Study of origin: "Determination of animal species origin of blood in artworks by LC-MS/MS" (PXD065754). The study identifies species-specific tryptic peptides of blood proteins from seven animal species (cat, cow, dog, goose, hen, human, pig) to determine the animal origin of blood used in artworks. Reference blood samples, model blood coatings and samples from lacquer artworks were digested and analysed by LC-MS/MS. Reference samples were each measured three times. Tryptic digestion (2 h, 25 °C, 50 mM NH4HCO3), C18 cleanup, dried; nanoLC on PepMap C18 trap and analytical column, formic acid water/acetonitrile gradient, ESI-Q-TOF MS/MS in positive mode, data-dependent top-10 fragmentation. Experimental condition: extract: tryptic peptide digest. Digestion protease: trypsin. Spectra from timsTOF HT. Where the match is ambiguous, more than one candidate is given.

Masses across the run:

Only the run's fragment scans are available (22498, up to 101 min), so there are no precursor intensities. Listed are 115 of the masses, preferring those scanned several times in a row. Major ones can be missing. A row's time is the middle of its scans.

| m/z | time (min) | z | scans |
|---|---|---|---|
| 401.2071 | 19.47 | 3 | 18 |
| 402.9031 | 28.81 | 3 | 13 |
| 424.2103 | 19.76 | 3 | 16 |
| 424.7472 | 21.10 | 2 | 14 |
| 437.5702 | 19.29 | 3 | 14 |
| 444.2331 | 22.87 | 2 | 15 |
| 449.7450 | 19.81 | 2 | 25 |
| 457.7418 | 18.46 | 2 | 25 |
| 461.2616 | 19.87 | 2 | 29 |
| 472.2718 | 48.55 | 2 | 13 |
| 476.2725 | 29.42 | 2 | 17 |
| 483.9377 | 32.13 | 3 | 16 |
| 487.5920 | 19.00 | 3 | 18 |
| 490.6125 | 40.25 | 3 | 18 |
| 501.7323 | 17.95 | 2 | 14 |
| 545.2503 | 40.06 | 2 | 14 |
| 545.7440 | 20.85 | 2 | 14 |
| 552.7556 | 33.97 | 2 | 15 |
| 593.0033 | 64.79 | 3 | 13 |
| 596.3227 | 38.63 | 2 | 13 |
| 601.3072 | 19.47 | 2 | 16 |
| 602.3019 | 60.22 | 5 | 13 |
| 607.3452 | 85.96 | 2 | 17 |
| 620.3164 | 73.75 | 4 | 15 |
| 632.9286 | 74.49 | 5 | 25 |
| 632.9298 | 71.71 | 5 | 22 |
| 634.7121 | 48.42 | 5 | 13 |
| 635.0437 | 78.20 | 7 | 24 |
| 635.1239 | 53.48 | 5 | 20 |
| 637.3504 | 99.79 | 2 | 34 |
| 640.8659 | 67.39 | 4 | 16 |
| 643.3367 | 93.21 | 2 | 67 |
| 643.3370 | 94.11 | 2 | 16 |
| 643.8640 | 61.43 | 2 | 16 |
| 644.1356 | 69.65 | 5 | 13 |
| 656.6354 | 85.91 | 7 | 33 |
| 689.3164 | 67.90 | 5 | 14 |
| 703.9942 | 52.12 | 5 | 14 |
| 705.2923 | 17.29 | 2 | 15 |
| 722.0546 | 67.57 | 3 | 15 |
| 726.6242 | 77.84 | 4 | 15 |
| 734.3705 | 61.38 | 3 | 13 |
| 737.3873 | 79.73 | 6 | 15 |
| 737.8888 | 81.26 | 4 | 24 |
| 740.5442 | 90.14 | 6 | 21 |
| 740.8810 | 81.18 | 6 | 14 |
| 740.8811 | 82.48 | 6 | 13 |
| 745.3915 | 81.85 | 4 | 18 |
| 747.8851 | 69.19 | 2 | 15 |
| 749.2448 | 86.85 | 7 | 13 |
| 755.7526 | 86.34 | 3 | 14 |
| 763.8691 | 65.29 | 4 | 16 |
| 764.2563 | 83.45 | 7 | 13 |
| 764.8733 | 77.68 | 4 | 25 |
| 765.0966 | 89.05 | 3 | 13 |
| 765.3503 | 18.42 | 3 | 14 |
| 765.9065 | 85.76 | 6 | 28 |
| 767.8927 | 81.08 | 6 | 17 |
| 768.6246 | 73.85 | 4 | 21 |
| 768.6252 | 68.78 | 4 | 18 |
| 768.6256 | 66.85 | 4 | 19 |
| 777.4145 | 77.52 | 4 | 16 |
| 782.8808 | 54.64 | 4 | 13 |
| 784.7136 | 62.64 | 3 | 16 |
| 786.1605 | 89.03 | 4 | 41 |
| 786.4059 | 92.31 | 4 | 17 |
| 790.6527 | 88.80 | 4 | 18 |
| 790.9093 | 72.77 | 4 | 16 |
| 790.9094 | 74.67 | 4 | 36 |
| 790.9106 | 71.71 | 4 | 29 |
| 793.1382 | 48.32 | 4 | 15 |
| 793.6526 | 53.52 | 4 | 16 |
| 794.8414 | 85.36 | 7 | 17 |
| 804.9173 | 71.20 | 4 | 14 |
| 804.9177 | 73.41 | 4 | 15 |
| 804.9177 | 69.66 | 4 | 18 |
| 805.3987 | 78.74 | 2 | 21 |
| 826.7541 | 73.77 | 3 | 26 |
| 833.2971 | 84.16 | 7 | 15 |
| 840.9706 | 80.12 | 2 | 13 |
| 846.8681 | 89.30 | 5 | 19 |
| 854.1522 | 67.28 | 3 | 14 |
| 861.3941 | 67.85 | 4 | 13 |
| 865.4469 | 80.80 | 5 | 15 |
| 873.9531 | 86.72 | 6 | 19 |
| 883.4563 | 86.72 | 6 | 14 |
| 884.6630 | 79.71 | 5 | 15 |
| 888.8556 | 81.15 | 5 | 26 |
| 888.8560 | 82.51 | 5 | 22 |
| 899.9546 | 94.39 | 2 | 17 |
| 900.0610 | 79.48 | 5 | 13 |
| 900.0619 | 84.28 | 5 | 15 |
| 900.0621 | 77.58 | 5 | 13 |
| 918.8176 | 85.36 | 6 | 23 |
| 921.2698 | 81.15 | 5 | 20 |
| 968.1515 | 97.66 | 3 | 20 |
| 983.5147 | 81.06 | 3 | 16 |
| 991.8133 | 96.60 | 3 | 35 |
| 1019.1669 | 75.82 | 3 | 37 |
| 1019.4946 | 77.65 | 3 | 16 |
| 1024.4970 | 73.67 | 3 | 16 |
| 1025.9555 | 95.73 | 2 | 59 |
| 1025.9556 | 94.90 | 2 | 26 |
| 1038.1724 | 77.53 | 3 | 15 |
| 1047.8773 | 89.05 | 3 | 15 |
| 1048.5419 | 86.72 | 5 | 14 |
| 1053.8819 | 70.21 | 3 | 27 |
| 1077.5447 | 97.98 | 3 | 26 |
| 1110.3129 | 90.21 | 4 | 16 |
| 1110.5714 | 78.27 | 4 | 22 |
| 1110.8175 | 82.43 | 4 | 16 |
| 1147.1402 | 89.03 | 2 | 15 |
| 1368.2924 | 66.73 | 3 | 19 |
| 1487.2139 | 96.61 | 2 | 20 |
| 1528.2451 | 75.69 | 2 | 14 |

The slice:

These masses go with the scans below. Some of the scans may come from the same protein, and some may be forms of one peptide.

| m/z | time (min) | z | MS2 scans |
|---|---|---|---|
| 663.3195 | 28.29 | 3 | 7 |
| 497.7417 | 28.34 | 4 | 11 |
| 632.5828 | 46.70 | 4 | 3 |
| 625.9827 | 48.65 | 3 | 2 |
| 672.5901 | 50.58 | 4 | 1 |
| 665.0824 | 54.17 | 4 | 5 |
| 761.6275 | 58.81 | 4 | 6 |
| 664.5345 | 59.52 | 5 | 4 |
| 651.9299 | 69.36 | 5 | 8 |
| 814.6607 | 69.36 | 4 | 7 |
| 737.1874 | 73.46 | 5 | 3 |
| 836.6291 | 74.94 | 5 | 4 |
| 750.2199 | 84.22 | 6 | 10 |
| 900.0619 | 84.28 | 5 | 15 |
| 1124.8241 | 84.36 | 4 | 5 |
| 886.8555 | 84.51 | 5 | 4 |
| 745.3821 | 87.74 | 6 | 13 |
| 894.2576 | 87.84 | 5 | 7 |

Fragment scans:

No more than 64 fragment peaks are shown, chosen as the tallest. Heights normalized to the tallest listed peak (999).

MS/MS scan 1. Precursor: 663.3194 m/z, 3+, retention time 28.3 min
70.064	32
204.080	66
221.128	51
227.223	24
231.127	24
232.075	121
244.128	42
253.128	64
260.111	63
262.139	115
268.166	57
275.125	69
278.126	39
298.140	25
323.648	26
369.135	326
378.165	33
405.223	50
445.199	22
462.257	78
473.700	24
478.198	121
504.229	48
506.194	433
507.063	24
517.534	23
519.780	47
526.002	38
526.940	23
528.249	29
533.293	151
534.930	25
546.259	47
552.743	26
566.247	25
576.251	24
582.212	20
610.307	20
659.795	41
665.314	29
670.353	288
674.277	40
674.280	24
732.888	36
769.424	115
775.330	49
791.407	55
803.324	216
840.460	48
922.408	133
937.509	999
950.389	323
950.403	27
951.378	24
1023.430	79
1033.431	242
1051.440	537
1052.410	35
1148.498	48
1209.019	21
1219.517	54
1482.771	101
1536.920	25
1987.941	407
Peaks accounted for: 70.064 imm(P); 204.080 a2; 232.075 b2; 244.128 y2-H2O; 262.139 y2; 268.166 internal PAV; 275.125 internal HH; 298.140 internal PAE; 369.135 b3; 378.165 internal EFT; 405.223 internal PAVH; 462.257 y4; 478.198 a4; 506.194 b4; 519.780 y10^2+; 533.293 y5; 546.259 internal PAEFT; 659.795 b12^2+; 670.353 y6; 674.280 b6; 732.888 y14-H2O^2+; 769.424 y7; 775.330 a7; 803.324 b7; 840.460 y8; 937.509 y9; 950.389 b8; 1033.431 b9-H2O; 1051.440 b9; 1148.498 b10; 1219.517 b11; 1482.771 y14; 1987.941 parent
First choice: AC[+57.0215]HHPAEFTPAVHASLDK (prob. 0.99)

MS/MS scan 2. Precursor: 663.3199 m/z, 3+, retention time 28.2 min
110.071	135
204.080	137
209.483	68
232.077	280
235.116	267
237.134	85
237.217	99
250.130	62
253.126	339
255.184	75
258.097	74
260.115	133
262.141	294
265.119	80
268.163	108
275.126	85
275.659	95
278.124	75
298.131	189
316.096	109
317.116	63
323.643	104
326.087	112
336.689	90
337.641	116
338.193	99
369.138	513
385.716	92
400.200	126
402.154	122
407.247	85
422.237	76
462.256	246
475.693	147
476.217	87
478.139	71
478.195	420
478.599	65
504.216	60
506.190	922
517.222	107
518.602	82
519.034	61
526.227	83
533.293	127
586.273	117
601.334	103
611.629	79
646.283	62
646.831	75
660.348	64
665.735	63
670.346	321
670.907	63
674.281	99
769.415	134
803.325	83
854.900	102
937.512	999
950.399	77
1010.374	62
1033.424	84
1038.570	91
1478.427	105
Same precursor as scan 1 and at about the same time. The peaks in common include scan 1's b7, b8, y2, y4, y5, y6, y7 and y9.
Peaks accounted for: 110.071 imm(H); 204.080 a2; 232.077 b2; 237.134 internal VH; 262.141 y2; 275.126 internal HH; 337.641 b6^2+; 369.138 b3; 462.256 y4; 475.693 b8^2+; 478.195 a4; 506.190 b4; 517.222 b9-H2O^2+; 526.227 b9^2+; 533.293 y5; 670.346 y6; 674.281 b6; 769.415 y7; 803.325 b7; 854.900 b16-H2O^2+; 937.512 y9; 950.399 b8; 1033.424 b9-H2O; 1038.570 y10
First choice: AC[+57.0215]HHPAEFTPAVHASLDK (prob. 0.99)

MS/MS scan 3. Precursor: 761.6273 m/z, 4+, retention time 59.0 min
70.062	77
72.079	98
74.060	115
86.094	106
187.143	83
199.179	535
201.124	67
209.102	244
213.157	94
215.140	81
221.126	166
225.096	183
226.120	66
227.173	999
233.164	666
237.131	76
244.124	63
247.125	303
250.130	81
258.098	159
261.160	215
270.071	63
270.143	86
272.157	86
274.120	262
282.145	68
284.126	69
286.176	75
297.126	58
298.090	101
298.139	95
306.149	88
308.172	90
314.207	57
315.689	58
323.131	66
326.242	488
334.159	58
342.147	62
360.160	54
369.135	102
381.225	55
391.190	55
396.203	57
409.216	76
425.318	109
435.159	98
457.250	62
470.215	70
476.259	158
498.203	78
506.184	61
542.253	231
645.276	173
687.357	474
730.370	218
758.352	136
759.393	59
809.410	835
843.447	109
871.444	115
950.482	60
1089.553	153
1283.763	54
Peaks accounted for: 72.079 imm(V); 74.060 imm(T); 86.094 imm(L/I); 233.164 a2; 247.125 y2; 261.160 b2; 270.143 internal TPA; 272.157 internal ASL; 286.176 internal TLA; 298.139 internal PAE; 308.172 internal AVH; 314.207 internal LVT; 326.242 internal LLV; 334.159 y3; 396.203 y8-H2O^2+; 409.216 internal HASL; 476.259 internal PAVHA; 542.253 y5; 645.276 b5; 809.410 y8; 843.447 a7; 871.444 b7
First choice: FLSHC[+57.0215]LLVTLAC[+57.0215]HHPAEFTPAVHASLD (prob. 0.90)

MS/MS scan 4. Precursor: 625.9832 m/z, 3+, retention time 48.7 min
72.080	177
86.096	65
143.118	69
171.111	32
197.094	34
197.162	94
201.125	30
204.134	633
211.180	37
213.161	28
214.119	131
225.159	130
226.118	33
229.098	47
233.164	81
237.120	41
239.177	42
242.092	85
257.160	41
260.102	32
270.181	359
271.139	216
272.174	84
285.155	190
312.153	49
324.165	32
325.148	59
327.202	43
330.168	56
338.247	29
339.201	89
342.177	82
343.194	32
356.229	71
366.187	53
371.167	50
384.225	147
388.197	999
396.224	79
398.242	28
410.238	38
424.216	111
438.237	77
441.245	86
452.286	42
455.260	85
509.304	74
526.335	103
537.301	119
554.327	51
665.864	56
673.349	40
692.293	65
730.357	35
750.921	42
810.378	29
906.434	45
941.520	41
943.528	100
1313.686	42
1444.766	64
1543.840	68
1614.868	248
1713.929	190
Peaks accounted for: 72.080 imm(V); 86.096 imm(L/I); 233.164 a2; 324.165 y3; 692.293 y6; 906.434 y8
First choice: FLSHC[+57.0215]LLVTLAC[+57.0215]HHPA (prob. 0.40); alternatively something unlisted (prob. 0.60)

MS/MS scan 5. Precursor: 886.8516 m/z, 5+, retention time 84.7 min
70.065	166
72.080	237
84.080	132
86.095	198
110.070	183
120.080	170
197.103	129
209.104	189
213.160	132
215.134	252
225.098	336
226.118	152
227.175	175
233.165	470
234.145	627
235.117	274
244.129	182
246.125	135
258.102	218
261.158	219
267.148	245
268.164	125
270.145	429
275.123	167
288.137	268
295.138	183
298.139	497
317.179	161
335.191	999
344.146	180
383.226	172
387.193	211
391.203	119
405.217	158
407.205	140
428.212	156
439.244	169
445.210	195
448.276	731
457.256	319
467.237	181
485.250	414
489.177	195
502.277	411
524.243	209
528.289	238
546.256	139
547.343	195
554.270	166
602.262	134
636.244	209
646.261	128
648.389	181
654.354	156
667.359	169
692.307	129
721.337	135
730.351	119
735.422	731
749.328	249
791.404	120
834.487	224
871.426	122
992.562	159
Peaks accounted for: 70.065 imm(P); 72.080 imm(V); 84.080 imm(K-NH3); 86.095 imm(L/I); 110.070 imm(H); 120.080 imm(F); 197.103 internal SH-CO; 209.104 internal HA; 213.160 internal LV; 225.098 internal SH; 227.175 internal LL; 233.165 a2; 234.145 y2; 235.117 internal HP; 244.129 internal DK; 261.158 b2; 268.164 internal PAV; 270.145 internal TPA; 275.123 internal HH; 298.139 internal PAE; 317.179 y3-H2O; 335.191 y3; 445.210 internal PAEF; 448.276 y4; 457.256 a4; 467.237 b4-H2O; 485.250 b4; 489.177 internal LSHC[+47.9847]; 546.256 internal PAEFT; 547.343 y5; 636.244 b5; 648.389 y6; 721.337 a6; 735.422 y7; 749.328 b6; 834.487 y8; 992.562 y10
First choice: FLSHC[+47.9847]LLVTLAC[+57.0215]HHPAEFTPAVHASLDKFFSAVSTVLTSK (prob. 0.40); alternatively something unlisted (prob. 0.60)

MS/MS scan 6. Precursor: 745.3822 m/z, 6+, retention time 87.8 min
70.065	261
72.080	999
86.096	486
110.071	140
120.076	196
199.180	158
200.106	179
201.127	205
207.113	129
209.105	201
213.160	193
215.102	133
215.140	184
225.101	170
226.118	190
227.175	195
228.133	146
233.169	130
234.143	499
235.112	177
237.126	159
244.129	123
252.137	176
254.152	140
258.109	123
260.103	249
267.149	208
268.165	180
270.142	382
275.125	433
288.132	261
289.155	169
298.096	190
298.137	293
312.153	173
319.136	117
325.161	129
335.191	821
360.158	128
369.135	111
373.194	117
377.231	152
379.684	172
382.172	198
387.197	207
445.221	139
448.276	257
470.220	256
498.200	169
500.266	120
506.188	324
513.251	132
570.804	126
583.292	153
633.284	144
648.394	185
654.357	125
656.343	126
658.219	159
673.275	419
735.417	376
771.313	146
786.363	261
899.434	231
Peaks accounted for: 70.065 imm(P); 72.080 imm(V); 86.096 imm(L/I); 110.071 imm(H); 234.143 y2; 268.165 internal PAV; 270.142 internal TPA; 289.155 b2; 298.137 internal PAE; 335.191 y3; 369.135 internal AC[+57.0215]H; 448.276 y4; 506.188 internal AC[+57.0215]HH; 513.251 b4; 648.394 y6; 673.275 b5; 735.417 y7; 786.363 b6; 899.434 b7
First choice: [+27.9949]-FLSHC[+57.0215]LLVTLAC[+57.0215]HHPAEFTPAVHASLDKFFSAVSTVLTSK (prob. 0.40); alternatively something unlisted (prob. 0.60)

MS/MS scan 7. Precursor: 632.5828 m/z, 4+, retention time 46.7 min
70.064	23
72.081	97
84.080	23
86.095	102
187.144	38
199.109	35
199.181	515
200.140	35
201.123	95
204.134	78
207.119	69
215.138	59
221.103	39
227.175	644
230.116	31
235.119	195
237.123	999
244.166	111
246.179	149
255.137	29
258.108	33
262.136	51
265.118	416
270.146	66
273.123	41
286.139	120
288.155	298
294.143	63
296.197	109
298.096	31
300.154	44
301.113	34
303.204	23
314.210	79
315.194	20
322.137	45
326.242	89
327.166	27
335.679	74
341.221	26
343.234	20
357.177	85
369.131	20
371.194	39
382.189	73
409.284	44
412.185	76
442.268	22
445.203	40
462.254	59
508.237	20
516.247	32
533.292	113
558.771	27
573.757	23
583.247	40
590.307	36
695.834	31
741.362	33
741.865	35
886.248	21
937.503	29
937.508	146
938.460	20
Against scan 2, this peptide measures about 539.36 Da heavier. Recurring here: that scan's y2, y4, y5 and y9.
Peaks accounted for: 70.064 imm(P); 72.081 imm(V); 84.080 imm(K-NH3); 86.095 imm(L/I); 199.181 a2; 227.175 b2; 262.136 y2; 270.146 internal TPA; 326.242 b3; 327.166 y6-NH3^2+; 335.679 y6^2+; 369.131 internal AC[+57.0215]H; 409.284 b4-H2O; 445.203 internal PAEF; 462.254 y4; 533.292 y5; 937.508 y9
First choice: LLVTLAC[+57.0215]HHPAEFTPAVHASLDK (prob. 0.90)

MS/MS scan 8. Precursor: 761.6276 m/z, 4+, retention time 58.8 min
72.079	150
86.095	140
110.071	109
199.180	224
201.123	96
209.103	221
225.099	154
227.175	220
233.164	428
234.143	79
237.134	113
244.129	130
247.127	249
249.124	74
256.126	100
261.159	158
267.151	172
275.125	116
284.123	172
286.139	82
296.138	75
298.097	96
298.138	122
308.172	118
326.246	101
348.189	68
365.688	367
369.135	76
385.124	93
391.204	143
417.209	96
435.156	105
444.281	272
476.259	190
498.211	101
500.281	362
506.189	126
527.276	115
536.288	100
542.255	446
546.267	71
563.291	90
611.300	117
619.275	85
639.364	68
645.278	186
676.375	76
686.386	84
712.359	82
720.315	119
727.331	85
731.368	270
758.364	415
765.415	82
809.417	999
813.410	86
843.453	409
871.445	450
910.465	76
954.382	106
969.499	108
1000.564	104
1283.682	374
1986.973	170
Same precursor as scan 3 and at about the same time. Shared peaks include scan 3's b2, b5, b7, y2, y5 and y8.
Peaks accounted for: 72.079 imm(V); 86.095 imm(L/I); 110.071 imm(H); 233.164 a2; 247.127 y2; 261.159 b2; 298.138 internal PAE; 308.172 internal AVH; 348.189 b3; 369.135 internal AC[+57.0215]H; 417.209 internal FTPA; 435.156 internal C[+57.0215]HH; 476.259 internal PAVHA; 498.211 internal LSHC[+57.0215]; 506.189 internal AC[+57.0215]HH; 527.276 b9-H2O^2+; 536.288 b9^2+; 542.255 y5; 563.291 internal PAVHAS; 645.278 b5; 712.359 y7; 758.364 b6; 809.417 y8; 843.453 a7; 871.445 b7; 910.465 y9; 1986.973 b17
First choice: FLSHC[+57.0215]LLVTLAC[+57.0215]HHPAEFTPAVHASLD (prob. 0.90)

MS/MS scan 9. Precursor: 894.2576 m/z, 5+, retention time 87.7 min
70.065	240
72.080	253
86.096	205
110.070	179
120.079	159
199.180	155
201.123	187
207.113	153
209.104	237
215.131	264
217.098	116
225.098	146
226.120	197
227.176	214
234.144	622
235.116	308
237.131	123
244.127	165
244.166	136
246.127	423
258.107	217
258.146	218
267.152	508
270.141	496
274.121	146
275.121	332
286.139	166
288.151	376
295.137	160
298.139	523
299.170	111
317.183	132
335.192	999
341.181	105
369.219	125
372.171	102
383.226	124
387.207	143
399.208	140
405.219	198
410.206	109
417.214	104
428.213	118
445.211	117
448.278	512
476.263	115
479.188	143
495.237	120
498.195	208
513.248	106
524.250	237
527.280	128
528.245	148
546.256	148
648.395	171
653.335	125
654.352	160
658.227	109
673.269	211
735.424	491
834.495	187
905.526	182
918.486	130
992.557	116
Peaks accounted for: 70.065 imm(P); 72.080 imm(V); 86.096 imm(L/I); 110.070 imm(H); 120.079 imm(F); 234.144 y2; 258.146 internal SAV; 298.139 internal PAE; 317.183 y3-H2O; 335.192 y3; 387.207 internal C[+57.0215]LL; 417.214 internal FTPA; 445.211 internal PAEF; 448.278 y4; 476.263 internal PAVHA; 495.237 b4-H2O; 513.248 b4; 546.256 internal PAEFT; 648.395 y6; 673.269 b5; 735.424 y7; 834.495 y8; 905.526 y9; 992.557 y10
First choice: [+27.9949]-FLSHC[+57.0215]LLVTLAC[+57.0215]HHPAEFTPAVHASLDKFFSAVSTVLTSK (prob. 0.40); alternatively something unlisted (prob. 0.60)

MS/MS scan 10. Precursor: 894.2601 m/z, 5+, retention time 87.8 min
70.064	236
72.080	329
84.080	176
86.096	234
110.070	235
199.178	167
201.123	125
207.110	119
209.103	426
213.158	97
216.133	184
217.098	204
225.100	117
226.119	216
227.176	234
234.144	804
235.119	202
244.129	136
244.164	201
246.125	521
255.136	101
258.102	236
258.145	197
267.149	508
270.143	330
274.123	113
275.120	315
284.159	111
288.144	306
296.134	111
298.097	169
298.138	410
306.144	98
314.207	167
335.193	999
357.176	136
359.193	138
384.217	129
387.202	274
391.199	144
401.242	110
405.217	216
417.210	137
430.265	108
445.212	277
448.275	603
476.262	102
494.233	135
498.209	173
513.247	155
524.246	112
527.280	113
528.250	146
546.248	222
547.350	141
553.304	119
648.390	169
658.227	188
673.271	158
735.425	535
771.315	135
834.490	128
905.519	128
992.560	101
Peaks accounted for: 70.064 imm(P); 72.080 imm(V); 84.080 imm(K-NH3); 86.096 imm(L/I); 110.070 imm(H); 216.133 y2-H2O; 234.144 y2; 258.145 internal SAV; 270.143 internal TPA; 296.134 internal HAS; 298.138 internal PAE; 306.144 internal FSA; 314.207 internal LVT; 335.193 y3; 359.193 internal AVST; 391.199 internal DKF; 401.242 internal STVL; 417.210 internal FTPA; 430.265 y4-H2O; 448.275 y4; 476.262 internal PAVHA; 498.209 internal LSHC[+57.0215]; 513.247 b4; 547.350 y5; 648.390 y6; 673.271 b5; 735.425 y7; 834.490 y8; 905.519 y9; 992.560 y10
First choice: [+27.9949]-FLSHC[+57.0215]LLVTLAC[+57.0215]HHPAEFTPAVHASLDKFFSAVSTVLTSK (prob. 0.40); alternatively something unlisted (prob. 0.60)

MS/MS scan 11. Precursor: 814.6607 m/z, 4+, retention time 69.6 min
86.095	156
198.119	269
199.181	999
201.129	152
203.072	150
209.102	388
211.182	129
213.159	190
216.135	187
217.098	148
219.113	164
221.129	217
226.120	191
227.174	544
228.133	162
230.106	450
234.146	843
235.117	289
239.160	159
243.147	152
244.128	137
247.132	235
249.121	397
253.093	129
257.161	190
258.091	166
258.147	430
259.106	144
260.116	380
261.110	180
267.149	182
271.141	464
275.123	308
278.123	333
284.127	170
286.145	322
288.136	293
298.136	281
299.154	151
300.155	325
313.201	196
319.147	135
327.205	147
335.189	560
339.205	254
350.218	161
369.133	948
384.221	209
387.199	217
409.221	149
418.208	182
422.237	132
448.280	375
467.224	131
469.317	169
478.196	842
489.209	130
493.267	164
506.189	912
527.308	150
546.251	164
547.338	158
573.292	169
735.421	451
Peaks accounted for: 86.095 imm(L/I); 216.135 y2-H2O; 234.146 y2; 298.136 internal PAE; 335.189 y3; 369.133 b3; 448.280 y4; 478.196 a4; 506.189 b4; 546.251 internal PAEFT; 547.338 y5; 735.421 y7
First choice: AC[+57.0215]HHPAEFTPAVHASLDKFFSAVSTVLTSK (prob. 0.60); alternatively something unlisted (prob. 0.40)

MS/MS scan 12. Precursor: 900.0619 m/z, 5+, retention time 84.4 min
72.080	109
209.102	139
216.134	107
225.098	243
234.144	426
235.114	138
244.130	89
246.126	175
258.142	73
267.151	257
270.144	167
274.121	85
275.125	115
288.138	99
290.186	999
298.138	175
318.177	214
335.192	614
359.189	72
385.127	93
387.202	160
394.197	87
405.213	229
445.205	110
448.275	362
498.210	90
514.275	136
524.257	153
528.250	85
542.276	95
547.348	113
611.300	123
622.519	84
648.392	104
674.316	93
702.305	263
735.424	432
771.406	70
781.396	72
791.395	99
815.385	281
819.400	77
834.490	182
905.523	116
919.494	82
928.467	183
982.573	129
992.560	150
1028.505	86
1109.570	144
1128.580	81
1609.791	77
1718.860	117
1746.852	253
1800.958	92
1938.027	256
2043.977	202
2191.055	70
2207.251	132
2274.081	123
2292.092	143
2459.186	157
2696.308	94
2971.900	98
Peaks accounted for: 72.080 imm(V); 209.102 internal HA; 216.134 y2-H2O; 225.098 internal SH; 234.144 y2; 244.130 internal DK; 246.126 internal C[+57.0215]L-CO; 258.142 internal SAV; 270.144 internal TPA; 274.121 internal C[+57.0215]L; 275.125 internal HH; 290.186 a2; 298.138 internal PAE; 318.177 b2; 335.192 y3; 359.189 internal AVST; 385.127 internal SHC[+57.0215]; 387.202 b3-H2O; 405.213 b3; 445.205 internal PAEF; 448.275 y4; 498.210 internal LSHC[+57.0215]; 514.275 b8^2+; 524.257 b4-H2O; 542.276 b4; 547.348 y5; 648.392 y6; 702.305 b5; 735.424 y7; 815.385 b6; 834.490 y8; 905.523 y9; 928.467 b7; 992.560 y10; 1128.580 b9; 1609.791 b13; 1718.860 a14; 1746.852 b14; 1800.958 y17; 1938.027 y18; 2043.977 b17; 2191.055 b18; 2274.081 b19-H2O; 2292.092 b19; 2696.308 b23
First choice: [+57.0215]-FLSHC[+57.0215]LLVTLAC[+57.0215]HHPAEFTPAVHASLDKFFSAVSTVLTSK (prob. 0.75); alternatively something unlisted (prob. 0.25)

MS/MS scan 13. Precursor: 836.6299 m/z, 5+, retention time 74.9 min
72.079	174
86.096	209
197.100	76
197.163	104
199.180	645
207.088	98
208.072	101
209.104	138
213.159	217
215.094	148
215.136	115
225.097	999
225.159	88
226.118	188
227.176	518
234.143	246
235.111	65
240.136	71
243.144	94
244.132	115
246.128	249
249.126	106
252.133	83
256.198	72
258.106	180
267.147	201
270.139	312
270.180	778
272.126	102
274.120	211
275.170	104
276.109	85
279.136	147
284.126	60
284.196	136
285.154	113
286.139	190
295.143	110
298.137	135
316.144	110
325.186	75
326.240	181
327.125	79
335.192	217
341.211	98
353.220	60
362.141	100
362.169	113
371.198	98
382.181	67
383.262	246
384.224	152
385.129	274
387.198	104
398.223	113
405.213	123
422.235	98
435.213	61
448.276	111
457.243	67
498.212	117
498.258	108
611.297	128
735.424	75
Peaks accounted for: 72.079 imm(V); 86.096 imm(L/I); 207.088 b2-H2O; 225.097 b2; 234.143 y2; 298.137 internal PAE; 335.192 y3; 385.129 b3; 405.213 internal FSAV; 448.276 y4; 498.212 b4; 611.297 b5; 735.424 y7
First choice: SHC[+57.0215]LLVTLAC[+57.0215]HHPAEFTPAVHASLDKFFSAVSTVLTSK (prob. 0.60); alternatively something unlisted (prob. 0.40)

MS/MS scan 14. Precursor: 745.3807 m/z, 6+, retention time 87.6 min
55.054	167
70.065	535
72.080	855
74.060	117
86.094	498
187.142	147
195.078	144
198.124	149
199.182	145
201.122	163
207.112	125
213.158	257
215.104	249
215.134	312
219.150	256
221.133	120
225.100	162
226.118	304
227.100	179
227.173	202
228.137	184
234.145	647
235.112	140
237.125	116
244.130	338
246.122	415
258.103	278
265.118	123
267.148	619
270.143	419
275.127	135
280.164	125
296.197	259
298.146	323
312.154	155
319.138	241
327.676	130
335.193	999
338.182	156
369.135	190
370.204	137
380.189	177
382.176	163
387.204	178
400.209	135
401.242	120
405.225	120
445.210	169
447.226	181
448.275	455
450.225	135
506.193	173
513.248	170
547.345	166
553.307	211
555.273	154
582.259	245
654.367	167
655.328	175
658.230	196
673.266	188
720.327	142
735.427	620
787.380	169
Peaks accounted for: 70.065 imm(P); 72.080 imm(V); 74.060 y1^2+; 86.094 imm(L/I); 234.145 y2; 270.143 internal TPA; 335.193 y3; 338.182 internal LSH; 369.135 internal AC[+57.0215]H; 382.176 internal FFS; 387.204 internal C[+57.0215]LL; 401.242 internal STVL; 405.225 internal PAVH; 445.210 internal PAEF; 448.275 y4; 450.225 b7^2+; 506.193 internal AC[+57.0215]HH; 513.248 b4; 547.345 y5; 673.266 b5; 735.427 y7; 787.380 b20^3+
First choice: [+27.9949]-FLSHC[+57.0215]LLVTLAC[+57.0215]HHPAEFTPAVHASLDKFFSAVSTVLTSK (prob. 0.40); alternatively something unlisted (prob. 0.60)

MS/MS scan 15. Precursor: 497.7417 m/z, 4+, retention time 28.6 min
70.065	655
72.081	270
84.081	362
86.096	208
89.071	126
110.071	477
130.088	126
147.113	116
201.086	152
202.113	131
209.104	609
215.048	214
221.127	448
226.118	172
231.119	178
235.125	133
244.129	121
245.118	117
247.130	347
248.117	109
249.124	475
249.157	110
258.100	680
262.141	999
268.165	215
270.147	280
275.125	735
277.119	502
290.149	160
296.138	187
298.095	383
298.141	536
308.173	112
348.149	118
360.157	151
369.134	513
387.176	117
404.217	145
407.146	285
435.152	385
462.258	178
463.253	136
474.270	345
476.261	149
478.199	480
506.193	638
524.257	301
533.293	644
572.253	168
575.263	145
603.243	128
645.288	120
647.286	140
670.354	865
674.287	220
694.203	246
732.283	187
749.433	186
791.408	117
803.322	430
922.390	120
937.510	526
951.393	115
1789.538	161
Same neutral mass as scan 2, at another charge and at about the same time. The peaks in common include that scan's b4, b6, b7, y2, y4, y5, y6 and y9.
Peaks accounted for: 70.065 imm(P); 72.081 imm(V); 84.081 imm(K-NH3); 86.096 imm(L/I); 110.071 imm(H); 130.088 y1-NH3; 147.113 y1; 244.129 y2-H2O; 245.118 y2-NH3; 262.141 y2; 268.165 internal PAV; 270.147 internal TPA; 296.138 internal HAS; 298.141 internal PAE; 308.173 internal AVH; 369.134 b3; 462.258 y4; 476.261 internal PAVHA; 478.199 a4; 506.193 b4; 533.293 y5; 603.243 b5; 670.354 y6; 674.287 b6; 803.322 b7; 937.510 y9
First choice: AC[+57.0215]HHPAEFTPAVHASLDK (prob. 0.99)

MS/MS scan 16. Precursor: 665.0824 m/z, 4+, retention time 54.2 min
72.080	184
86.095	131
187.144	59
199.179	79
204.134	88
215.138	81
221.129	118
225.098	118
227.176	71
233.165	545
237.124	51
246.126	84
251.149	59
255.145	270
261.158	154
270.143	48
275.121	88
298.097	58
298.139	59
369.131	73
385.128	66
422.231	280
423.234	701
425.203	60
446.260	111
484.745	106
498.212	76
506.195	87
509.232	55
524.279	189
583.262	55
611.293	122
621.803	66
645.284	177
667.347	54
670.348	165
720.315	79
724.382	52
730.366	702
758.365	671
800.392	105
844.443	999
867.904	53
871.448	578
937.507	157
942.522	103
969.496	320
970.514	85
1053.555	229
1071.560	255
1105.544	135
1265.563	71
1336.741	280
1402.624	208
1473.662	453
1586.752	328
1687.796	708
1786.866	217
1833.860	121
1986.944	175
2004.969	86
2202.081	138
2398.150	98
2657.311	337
Against scan 3, this peptide measures about 386.18 Da lighter. Recurring here: scan 3's b2, b5 and b7. Shifted by that mass: scan 3's y8 to 423.234 (y4 here).
Peaks accounted for: 72.080 imm(V); 86.095 imm(L/I); 187.144 internal TL-CO; 199.179 internal LL-CO; 215.138 internal TL; 225.098 internal SH; 227.176 internal LL; 233.165 a2; 255.145 y2; 261.158 b2; 270.143 internal TPA; 298.097 internal HC[+57.0215]; 298.139 internal PAE; 369.131 internal AC[+57.0215]H; 385.128 internal SHC[+57.0215]; 423.234 y4; 484.745 y9^2+; 498.212 internal LSHC[+57.0215]; 506.195 internal AC[+57.0215]HH; 524.279 y5; 621.803 y11^2+; 645.284 b5; 730.366 a6; 758.365 b6; 800.392 y7; 871.448 b7; 942.522 a8; 970.514 b8; 1053.555 b9-H2O; 1071.560 b9; 1105.544 y10; 1402.624 y12; 1473.662 y13; 1586.752 y14; 1687.796 y15; 1786.866 b15; 1986.944 b17; 2657.311 parent
First choice: FLSHC[+57.0215]LLVTLAC[+57.0215]HHPAEFTPAVH (prob. 0.99)

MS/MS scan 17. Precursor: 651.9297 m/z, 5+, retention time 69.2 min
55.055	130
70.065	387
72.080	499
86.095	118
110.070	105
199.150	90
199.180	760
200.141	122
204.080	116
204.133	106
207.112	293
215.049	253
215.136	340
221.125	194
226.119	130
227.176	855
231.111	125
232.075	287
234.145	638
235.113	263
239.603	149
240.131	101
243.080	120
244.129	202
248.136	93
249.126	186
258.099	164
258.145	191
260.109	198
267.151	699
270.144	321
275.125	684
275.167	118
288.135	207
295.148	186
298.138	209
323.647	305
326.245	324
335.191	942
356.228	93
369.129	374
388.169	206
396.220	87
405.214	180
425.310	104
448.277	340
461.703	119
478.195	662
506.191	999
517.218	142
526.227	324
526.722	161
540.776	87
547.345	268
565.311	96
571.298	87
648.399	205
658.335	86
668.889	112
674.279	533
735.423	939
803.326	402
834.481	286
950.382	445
Against scan 2, the neutral mass is about 1267.67 Da heavier. Shared peaks include scan 2's b2, b3, b4, b6, b7, b8 and b9^2+.
Peaks accounted for: 70.065 imm(P); 72.080 imm(V); 86.095 imm(L/I); 110.070 imm(H); 204.080 a2; 232.075 b2; 234.145 y2; 244.129 internal DK; 258.145 internal SAV; 270.144 internal TPA; 275.125 internal HH; 298.138 internal PAE; 335.191 y3; 369.129 b3; 405.214 internal FSAV; 448.277 y4; 478.195 a4; 506.191 b4; 517.218 b9-H2O^2+; 526.227 b9^2+; 547.345 y5; 648.399 y6; 674.279 b6; 735.423 y7; 803.326 b7; 834.481 y8; 950.382 b8
First choice: AC[+57.0215]HHPAEFTPAVHASLDKFFSAVSTVLTSK (prob. 0.90)

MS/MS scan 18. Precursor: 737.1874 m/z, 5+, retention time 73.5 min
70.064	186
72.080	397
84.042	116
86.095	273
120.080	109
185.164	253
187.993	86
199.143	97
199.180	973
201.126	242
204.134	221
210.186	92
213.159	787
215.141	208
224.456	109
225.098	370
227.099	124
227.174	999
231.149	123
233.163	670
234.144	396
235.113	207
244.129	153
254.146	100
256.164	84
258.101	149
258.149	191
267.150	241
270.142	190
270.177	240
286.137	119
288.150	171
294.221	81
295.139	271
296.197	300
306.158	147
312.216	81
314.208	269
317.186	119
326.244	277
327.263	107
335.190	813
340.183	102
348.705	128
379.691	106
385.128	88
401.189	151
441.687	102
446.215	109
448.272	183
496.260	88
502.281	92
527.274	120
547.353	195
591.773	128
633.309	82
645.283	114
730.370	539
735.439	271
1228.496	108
Against scan 17, the neutral mass is about 426.29 Da heavier. Shared peaks include that scan's y2, y3, y4 and y5.
Peaks accounted for: 70.064 imm(P); 72.080 imm(V); 86.095 imm(L/I); 120.080 imm(F); 185.164 a2; 213.159 b2; 234.144 y2; 270.142 internal TPA; 296.197 b3-H2O; 306.158 internal HPA; 314.208 b3; 317.186 y3-H2O; 335.190 y3; 448.272 y4; 547.353 y5; 730.370 b13-H2O^2+
First choice: LVTLAC[+57.0215]HHPAEFTPAVHASLDKFFSAVSTVLTSK (prob. 0.60); alternatively something unlisted (prob. 0.40)

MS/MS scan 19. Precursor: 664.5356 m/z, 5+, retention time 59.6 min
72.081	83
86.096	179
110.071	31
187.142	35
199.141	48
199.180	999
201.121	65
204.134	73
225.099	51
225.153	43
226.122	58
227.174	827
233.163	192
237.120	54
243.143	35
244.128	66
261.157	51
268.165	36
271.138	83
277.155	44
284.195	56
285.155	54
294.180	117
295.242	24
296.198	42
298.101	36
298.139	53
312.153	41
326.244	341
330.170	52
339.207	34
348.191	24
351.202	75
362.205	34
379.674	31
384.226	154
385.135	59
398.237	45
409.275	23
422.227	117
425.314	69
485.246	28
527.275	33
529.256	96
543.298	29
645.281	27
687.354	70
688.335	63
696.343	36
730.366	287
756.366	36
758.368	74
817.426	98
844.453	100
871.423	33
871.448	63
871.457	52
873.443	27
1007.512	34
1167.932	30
Compared with scan 8, this peptide measures about 275.16 Da heavier. The peaks in common include that scan's b2, b3, b5, b6 and b7. Shifted by that mass: scan 8's y5 to 817.426 (y7 here).
Peaks accounted for: 72.081 imm(V); 86.096 imm(L/I); 110.071 imm(H); 233.163 a2; 261.157 b2; 277.155 y2-NH3; 294.180 y2; 348.191 b3; 362.205 y10^3+; 485.246 b4; 527.275 b9-H2O^2+; 645.281 b5; 730.366 a6; 758.368 b6; 817.426 y7; 871.448 b7
First choice: FLSHC[+57.0215]LLVTLAC[+57.0215]HHPAEFTPAVHASLDKF (prob. 0.90)

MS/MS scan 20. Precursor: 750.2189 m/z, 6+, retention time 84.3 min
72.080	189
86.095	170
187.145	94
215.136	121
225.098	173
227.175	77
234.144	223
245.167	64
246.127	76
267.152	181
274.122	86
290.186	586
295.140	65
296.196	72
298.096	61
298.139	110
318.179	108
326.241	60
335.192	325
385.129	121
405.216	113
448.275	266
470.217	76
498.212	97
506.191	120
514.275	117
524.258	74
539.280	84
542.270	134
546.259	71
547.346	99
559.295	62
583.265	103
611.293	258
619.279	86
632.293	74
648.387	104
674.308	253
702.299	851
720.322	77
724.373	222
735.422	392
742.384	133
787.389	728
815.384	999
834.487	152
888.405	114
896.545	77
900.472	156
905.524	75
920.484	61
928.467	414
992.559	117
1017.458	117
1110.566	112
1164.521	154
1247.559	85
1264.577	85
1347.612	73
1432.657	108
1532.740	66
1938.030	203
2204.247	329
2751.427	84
Peaks accounted for: 72.080 imm(V); 86.095 imm(L/I); 225.098 internal SH; 227.175 internal LL; 234.144 y2; 246.127 internal C[+57.0215]L-CO; 274.122 internal C[+57.0215]L; 290.186 a2; 298.096 internal HC[+57.0215]; 298.139 internal PAE; 318.179 b2; 326.241 internal LLV; 335.192 y3; 385.129 internal SHC[+57.0215]; 405.216 b3; 448.275 y4; 498.212 internal LSHC[+57.0215]; 506.191 internal AC[+57.0215]HH; 514.275 b8^2+; 524.258 b4-H2O; 542.270 b4; 547.346 y5; 648.387 y6; 674.308 a5; 702.299 b5; 735.422 y7; 787.389 a6; 815.384 b6; 834.487 y8; 900.472 a7; 905.524 y9; 928.467 b7; 992.559 y10; 1110.566 b9-H2O; 1532.740 b27-H2O^2+; 1938.030 y18
First choice: [+57.0215]-FLSHC[+57.0215]LLVTLAC[+57.0215]HHPAEFTPAVHASLDKFFSAVSTVLTSK (prob. 0.40); alternatively something unlisted (prob. 0.60)

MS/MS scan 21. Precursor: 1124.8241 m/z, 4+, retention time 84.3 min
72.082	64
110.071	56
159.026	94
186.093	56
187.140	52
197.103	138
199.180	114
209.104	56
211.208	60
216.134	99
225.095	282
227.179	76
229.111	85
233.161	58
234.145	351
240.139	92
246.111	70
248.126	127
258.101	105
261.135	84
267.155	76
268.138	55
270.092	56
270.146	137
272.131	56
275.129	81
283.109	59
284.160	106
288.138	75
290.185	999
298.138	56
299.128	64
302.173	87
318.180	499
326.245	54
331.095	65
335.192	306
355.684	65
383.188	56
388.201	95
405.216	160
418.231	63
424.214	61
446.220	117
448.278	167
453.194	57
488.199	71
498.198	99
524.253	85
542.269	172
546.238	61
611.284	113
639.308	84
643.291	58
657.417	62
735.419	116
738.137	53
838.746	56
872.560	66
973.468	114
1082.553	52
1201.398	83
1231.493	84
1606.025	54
Peaks accounted for: 72.082 imm(V); 110.071 imm(H); 209.104 internal HA; 216.134 y2-H2O; 234.145 y2; 270.146 internal TPA; 284.160 internal LTS-H2O; 290.185 a2; 298.138 internal PAE; 302.173 internal LTS; 318.180 b2; 326.245 internal LLV; 335.192 y3; 405.216 b3; 448.278 y4; 524.253 b4-H2O; 542.269 b4; 735.419 y7
First choice: [+57.0215]-FLSHC[+57.0215]LLVTLAC[+57.0215]HHPAEFTPAVHASLDKFFSAVSTVLTSK (prob. 0.40); alternatively something unlisted (prob. 0.60)

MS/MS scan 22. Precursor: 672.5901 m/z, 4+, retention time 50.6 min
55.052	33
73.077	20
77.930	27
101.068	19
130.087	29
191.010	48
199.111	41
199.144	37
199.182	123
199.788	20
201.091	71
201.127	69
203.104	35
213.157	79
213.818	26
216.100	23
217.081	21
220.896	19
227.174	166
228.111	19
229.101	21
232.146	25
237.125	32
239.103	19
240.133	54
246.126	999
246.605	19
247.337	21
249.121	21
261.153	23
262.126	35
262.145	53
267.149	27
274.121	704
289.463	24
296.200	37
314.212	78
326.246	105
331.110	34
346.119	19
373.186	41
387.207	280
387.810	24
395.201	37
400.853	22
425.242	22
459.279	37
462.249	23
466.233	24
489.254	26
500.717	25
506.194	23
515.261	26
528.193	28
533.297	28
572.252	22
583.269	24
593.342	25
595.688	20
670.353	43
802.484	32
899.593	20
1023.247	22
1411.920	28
Against scan 7, this peptide measures about 160.03 Da heavier. The peaks in common include scan 7's y4 and y5. Shifted by that mass: that scan's b2 to 387.207 (b3 here).
Peaks accounted for: 130.087 y1-NH3; 199.182 internal LL-CO; 227.174 internal LL; 246.126 a2; 262.145 y2; 267.149 y5^2+; 274.121 b2; 326.246 internal LLV; 387.207 b3; 462.249 y4; 506.194 internal AC[+57.0215]HH; 533.297 y5; 670.353 y6
First choice: C[+57.0215]LLVTLAC[+57.0215]HHPAEFTPAVHASLDK (prob. 0.90)

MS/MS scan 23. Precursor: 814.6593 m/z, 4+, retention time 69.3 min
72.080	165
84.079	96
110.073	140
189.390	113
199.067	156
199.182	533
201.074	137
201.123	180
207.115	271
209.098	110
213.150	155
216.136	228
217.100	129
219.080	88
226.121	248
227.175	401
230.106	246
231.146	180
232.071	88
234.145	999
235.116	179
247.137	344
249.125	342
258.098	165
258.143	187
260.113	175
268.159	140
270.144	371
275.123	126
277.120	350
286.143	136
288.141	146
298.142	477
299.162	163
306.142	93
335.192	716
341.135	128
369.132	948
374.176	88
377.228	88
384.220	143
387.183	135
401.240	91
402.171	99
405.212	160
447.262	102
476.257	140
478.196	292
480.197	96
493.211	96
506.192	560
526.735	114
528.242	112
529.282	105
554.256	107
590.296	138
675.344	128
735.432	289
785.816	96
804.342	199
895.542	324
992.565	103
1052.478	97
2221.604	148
The same neutral mass as scan 17, at another charge and at about the same time. The peaks in common include that scan's b2, b3, b4, y2, y3 and y7.
Peaks accounted for: 72.080 imm(V); 110.073 imm(H); 216.136 y2-H2O; 232.071 b2; 234.145 y2; 258.143 internal SAV; 270.144 internal TPA; 298.142 internal PAE; 335.192 y3; 341.135 a3; 369.132 b3; 401.240 internal STVL; 402.171 b7^2+; 405.212 internal FSAV; 478.196 a4; 506.192 b4; 735.432 y7; 992.565 y10
First choice: AC[+57.0215]HHPAEFTPAVHASLDKFFSAVSTVLTSK (prob. 0.90)

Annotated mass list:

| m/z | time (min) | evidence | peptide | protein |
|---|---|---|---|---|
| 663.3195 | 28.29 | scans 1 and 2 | AC[+57.0215]HHPAEFTPAVHASLDK | HBA (or a close relative) |
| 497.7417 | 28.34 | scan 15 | AC[+57.0215]HHPAEFTPAVHASLDK | HBA (or a close relative) |
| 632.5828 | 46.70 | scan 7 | LLVTLAC[+57.0215]HHPAEFTPAVHASLDK | HBA (or a close relative) |
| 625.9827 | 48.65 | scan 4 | FLSHC[+57.0215]LLVTLAC[+57.0215]HHPA (only a guess) | HBA (or a close relative), if the peptide is right |
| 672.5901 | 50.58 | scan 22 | C[+57.0215]LLVTLAC[+57.0215]HHPAEFTPAVHASLDK | HBA (or a close relative) |
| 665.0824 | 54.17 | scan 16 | FLSHC[+57.0215]LLVTLAC[+57.0215]HHPAEFTPAVH | HBA (or a close relative) |
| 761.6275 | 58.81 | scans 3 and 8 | FLSHC[+57.0215]LLVTLAC[+57.0215]HHPAEFTPAVHASLD | HBA (or a close relative) |
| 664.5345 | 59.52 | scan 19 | FLSHC[+57.0215]LLVTLAC[+57.0215]HHPAEFTPAVHASLDKF | HBA (or a close relative) |
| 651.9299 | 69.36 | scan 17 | AC[+57.0215]HHPAEFTPAVHASLDKFFSAVSTVLTSK | HBA (or a close relative) |
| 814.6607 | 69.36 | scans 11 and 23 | AC[+57.0215]HHPAEFTPAVHASLDKFFSAVSTVLTSK | HBA (or a close relative) |
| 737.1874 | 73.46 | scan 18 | LVTLAC[+57.0215]HHPAEFTPAVHASLDKFFSAVSTVLTSK (uncertain) | HBA (or a close relative), if the peptide is right |
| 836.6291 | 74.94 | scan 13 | SHC[+57.0215]LLVTLAC[+57.0215]HHPAEFTPAVHASLDKFFSAVSTVLTSK (uncertain) | HBA (or a close relative), if the peptide is right |
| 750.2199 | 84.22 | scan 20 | [+57.0215]-FLSHC[+57.0215]LLVTLAC[+57.0215]HHPAEFTPAVHASLDKFFSAVSTVLTSK (only a guess) | HBA (or a close relative), if the peptide is right |
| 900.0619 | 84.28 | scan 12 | [+57.0215]-FLSHC[+57.0215]LLVTLAC[+57.0215]HHPAEFTPAVHASLDKFFSAVSTVLTSK (uncertain) | HBA (or a close relative), if the peptide is right |
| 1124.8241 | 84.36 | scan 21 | [+57.0215]-FLSHC[+57.0215]LLVTLAC[+57.0215]HHPAEFTPAVHASLDKFFSAVSTVLTSK (only a guess) | HBA (or a close relative), if the peptide is right |
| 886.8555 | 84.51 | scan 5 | FLSHC[+47.9847]LLVTLAC[+57.0215]HHPAEFTPAVHASLDKFFSAVSTVLTSK (only a guess) | HBA (or a close relative), if the peptide is right |
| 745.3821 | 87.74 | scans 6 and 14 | [+27.9949]-FLSHC[+57.0215]LLVTLAC[+57.0215]HHPAEFTPAVHASLDKFFSAVSTVLTSK (only a guess) | HBA (or a close relative), if the peptide is right |
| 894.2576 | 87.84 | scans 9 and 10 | [+27.9949]-FLSHC[+57.0215]LLVTLAC[+57.0215]HHPAEFTPAVHASLDKFFSAVSTVLTSK (only a guess) | HBA (or a close relative), if the peptide is right |

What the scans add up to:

- Scans 1, 2, 3, 7, 8, 15, 16, 17, 19, 22 and 23: 7 peptides of Hemoglobin subunit alpha (HBA, P07405). These scans cover residues 100-139 of its 141 residues. Scans 4, 5, 6, 9, 10, 11, 12, 13, 14, 18, 20 and 21 may belong here too.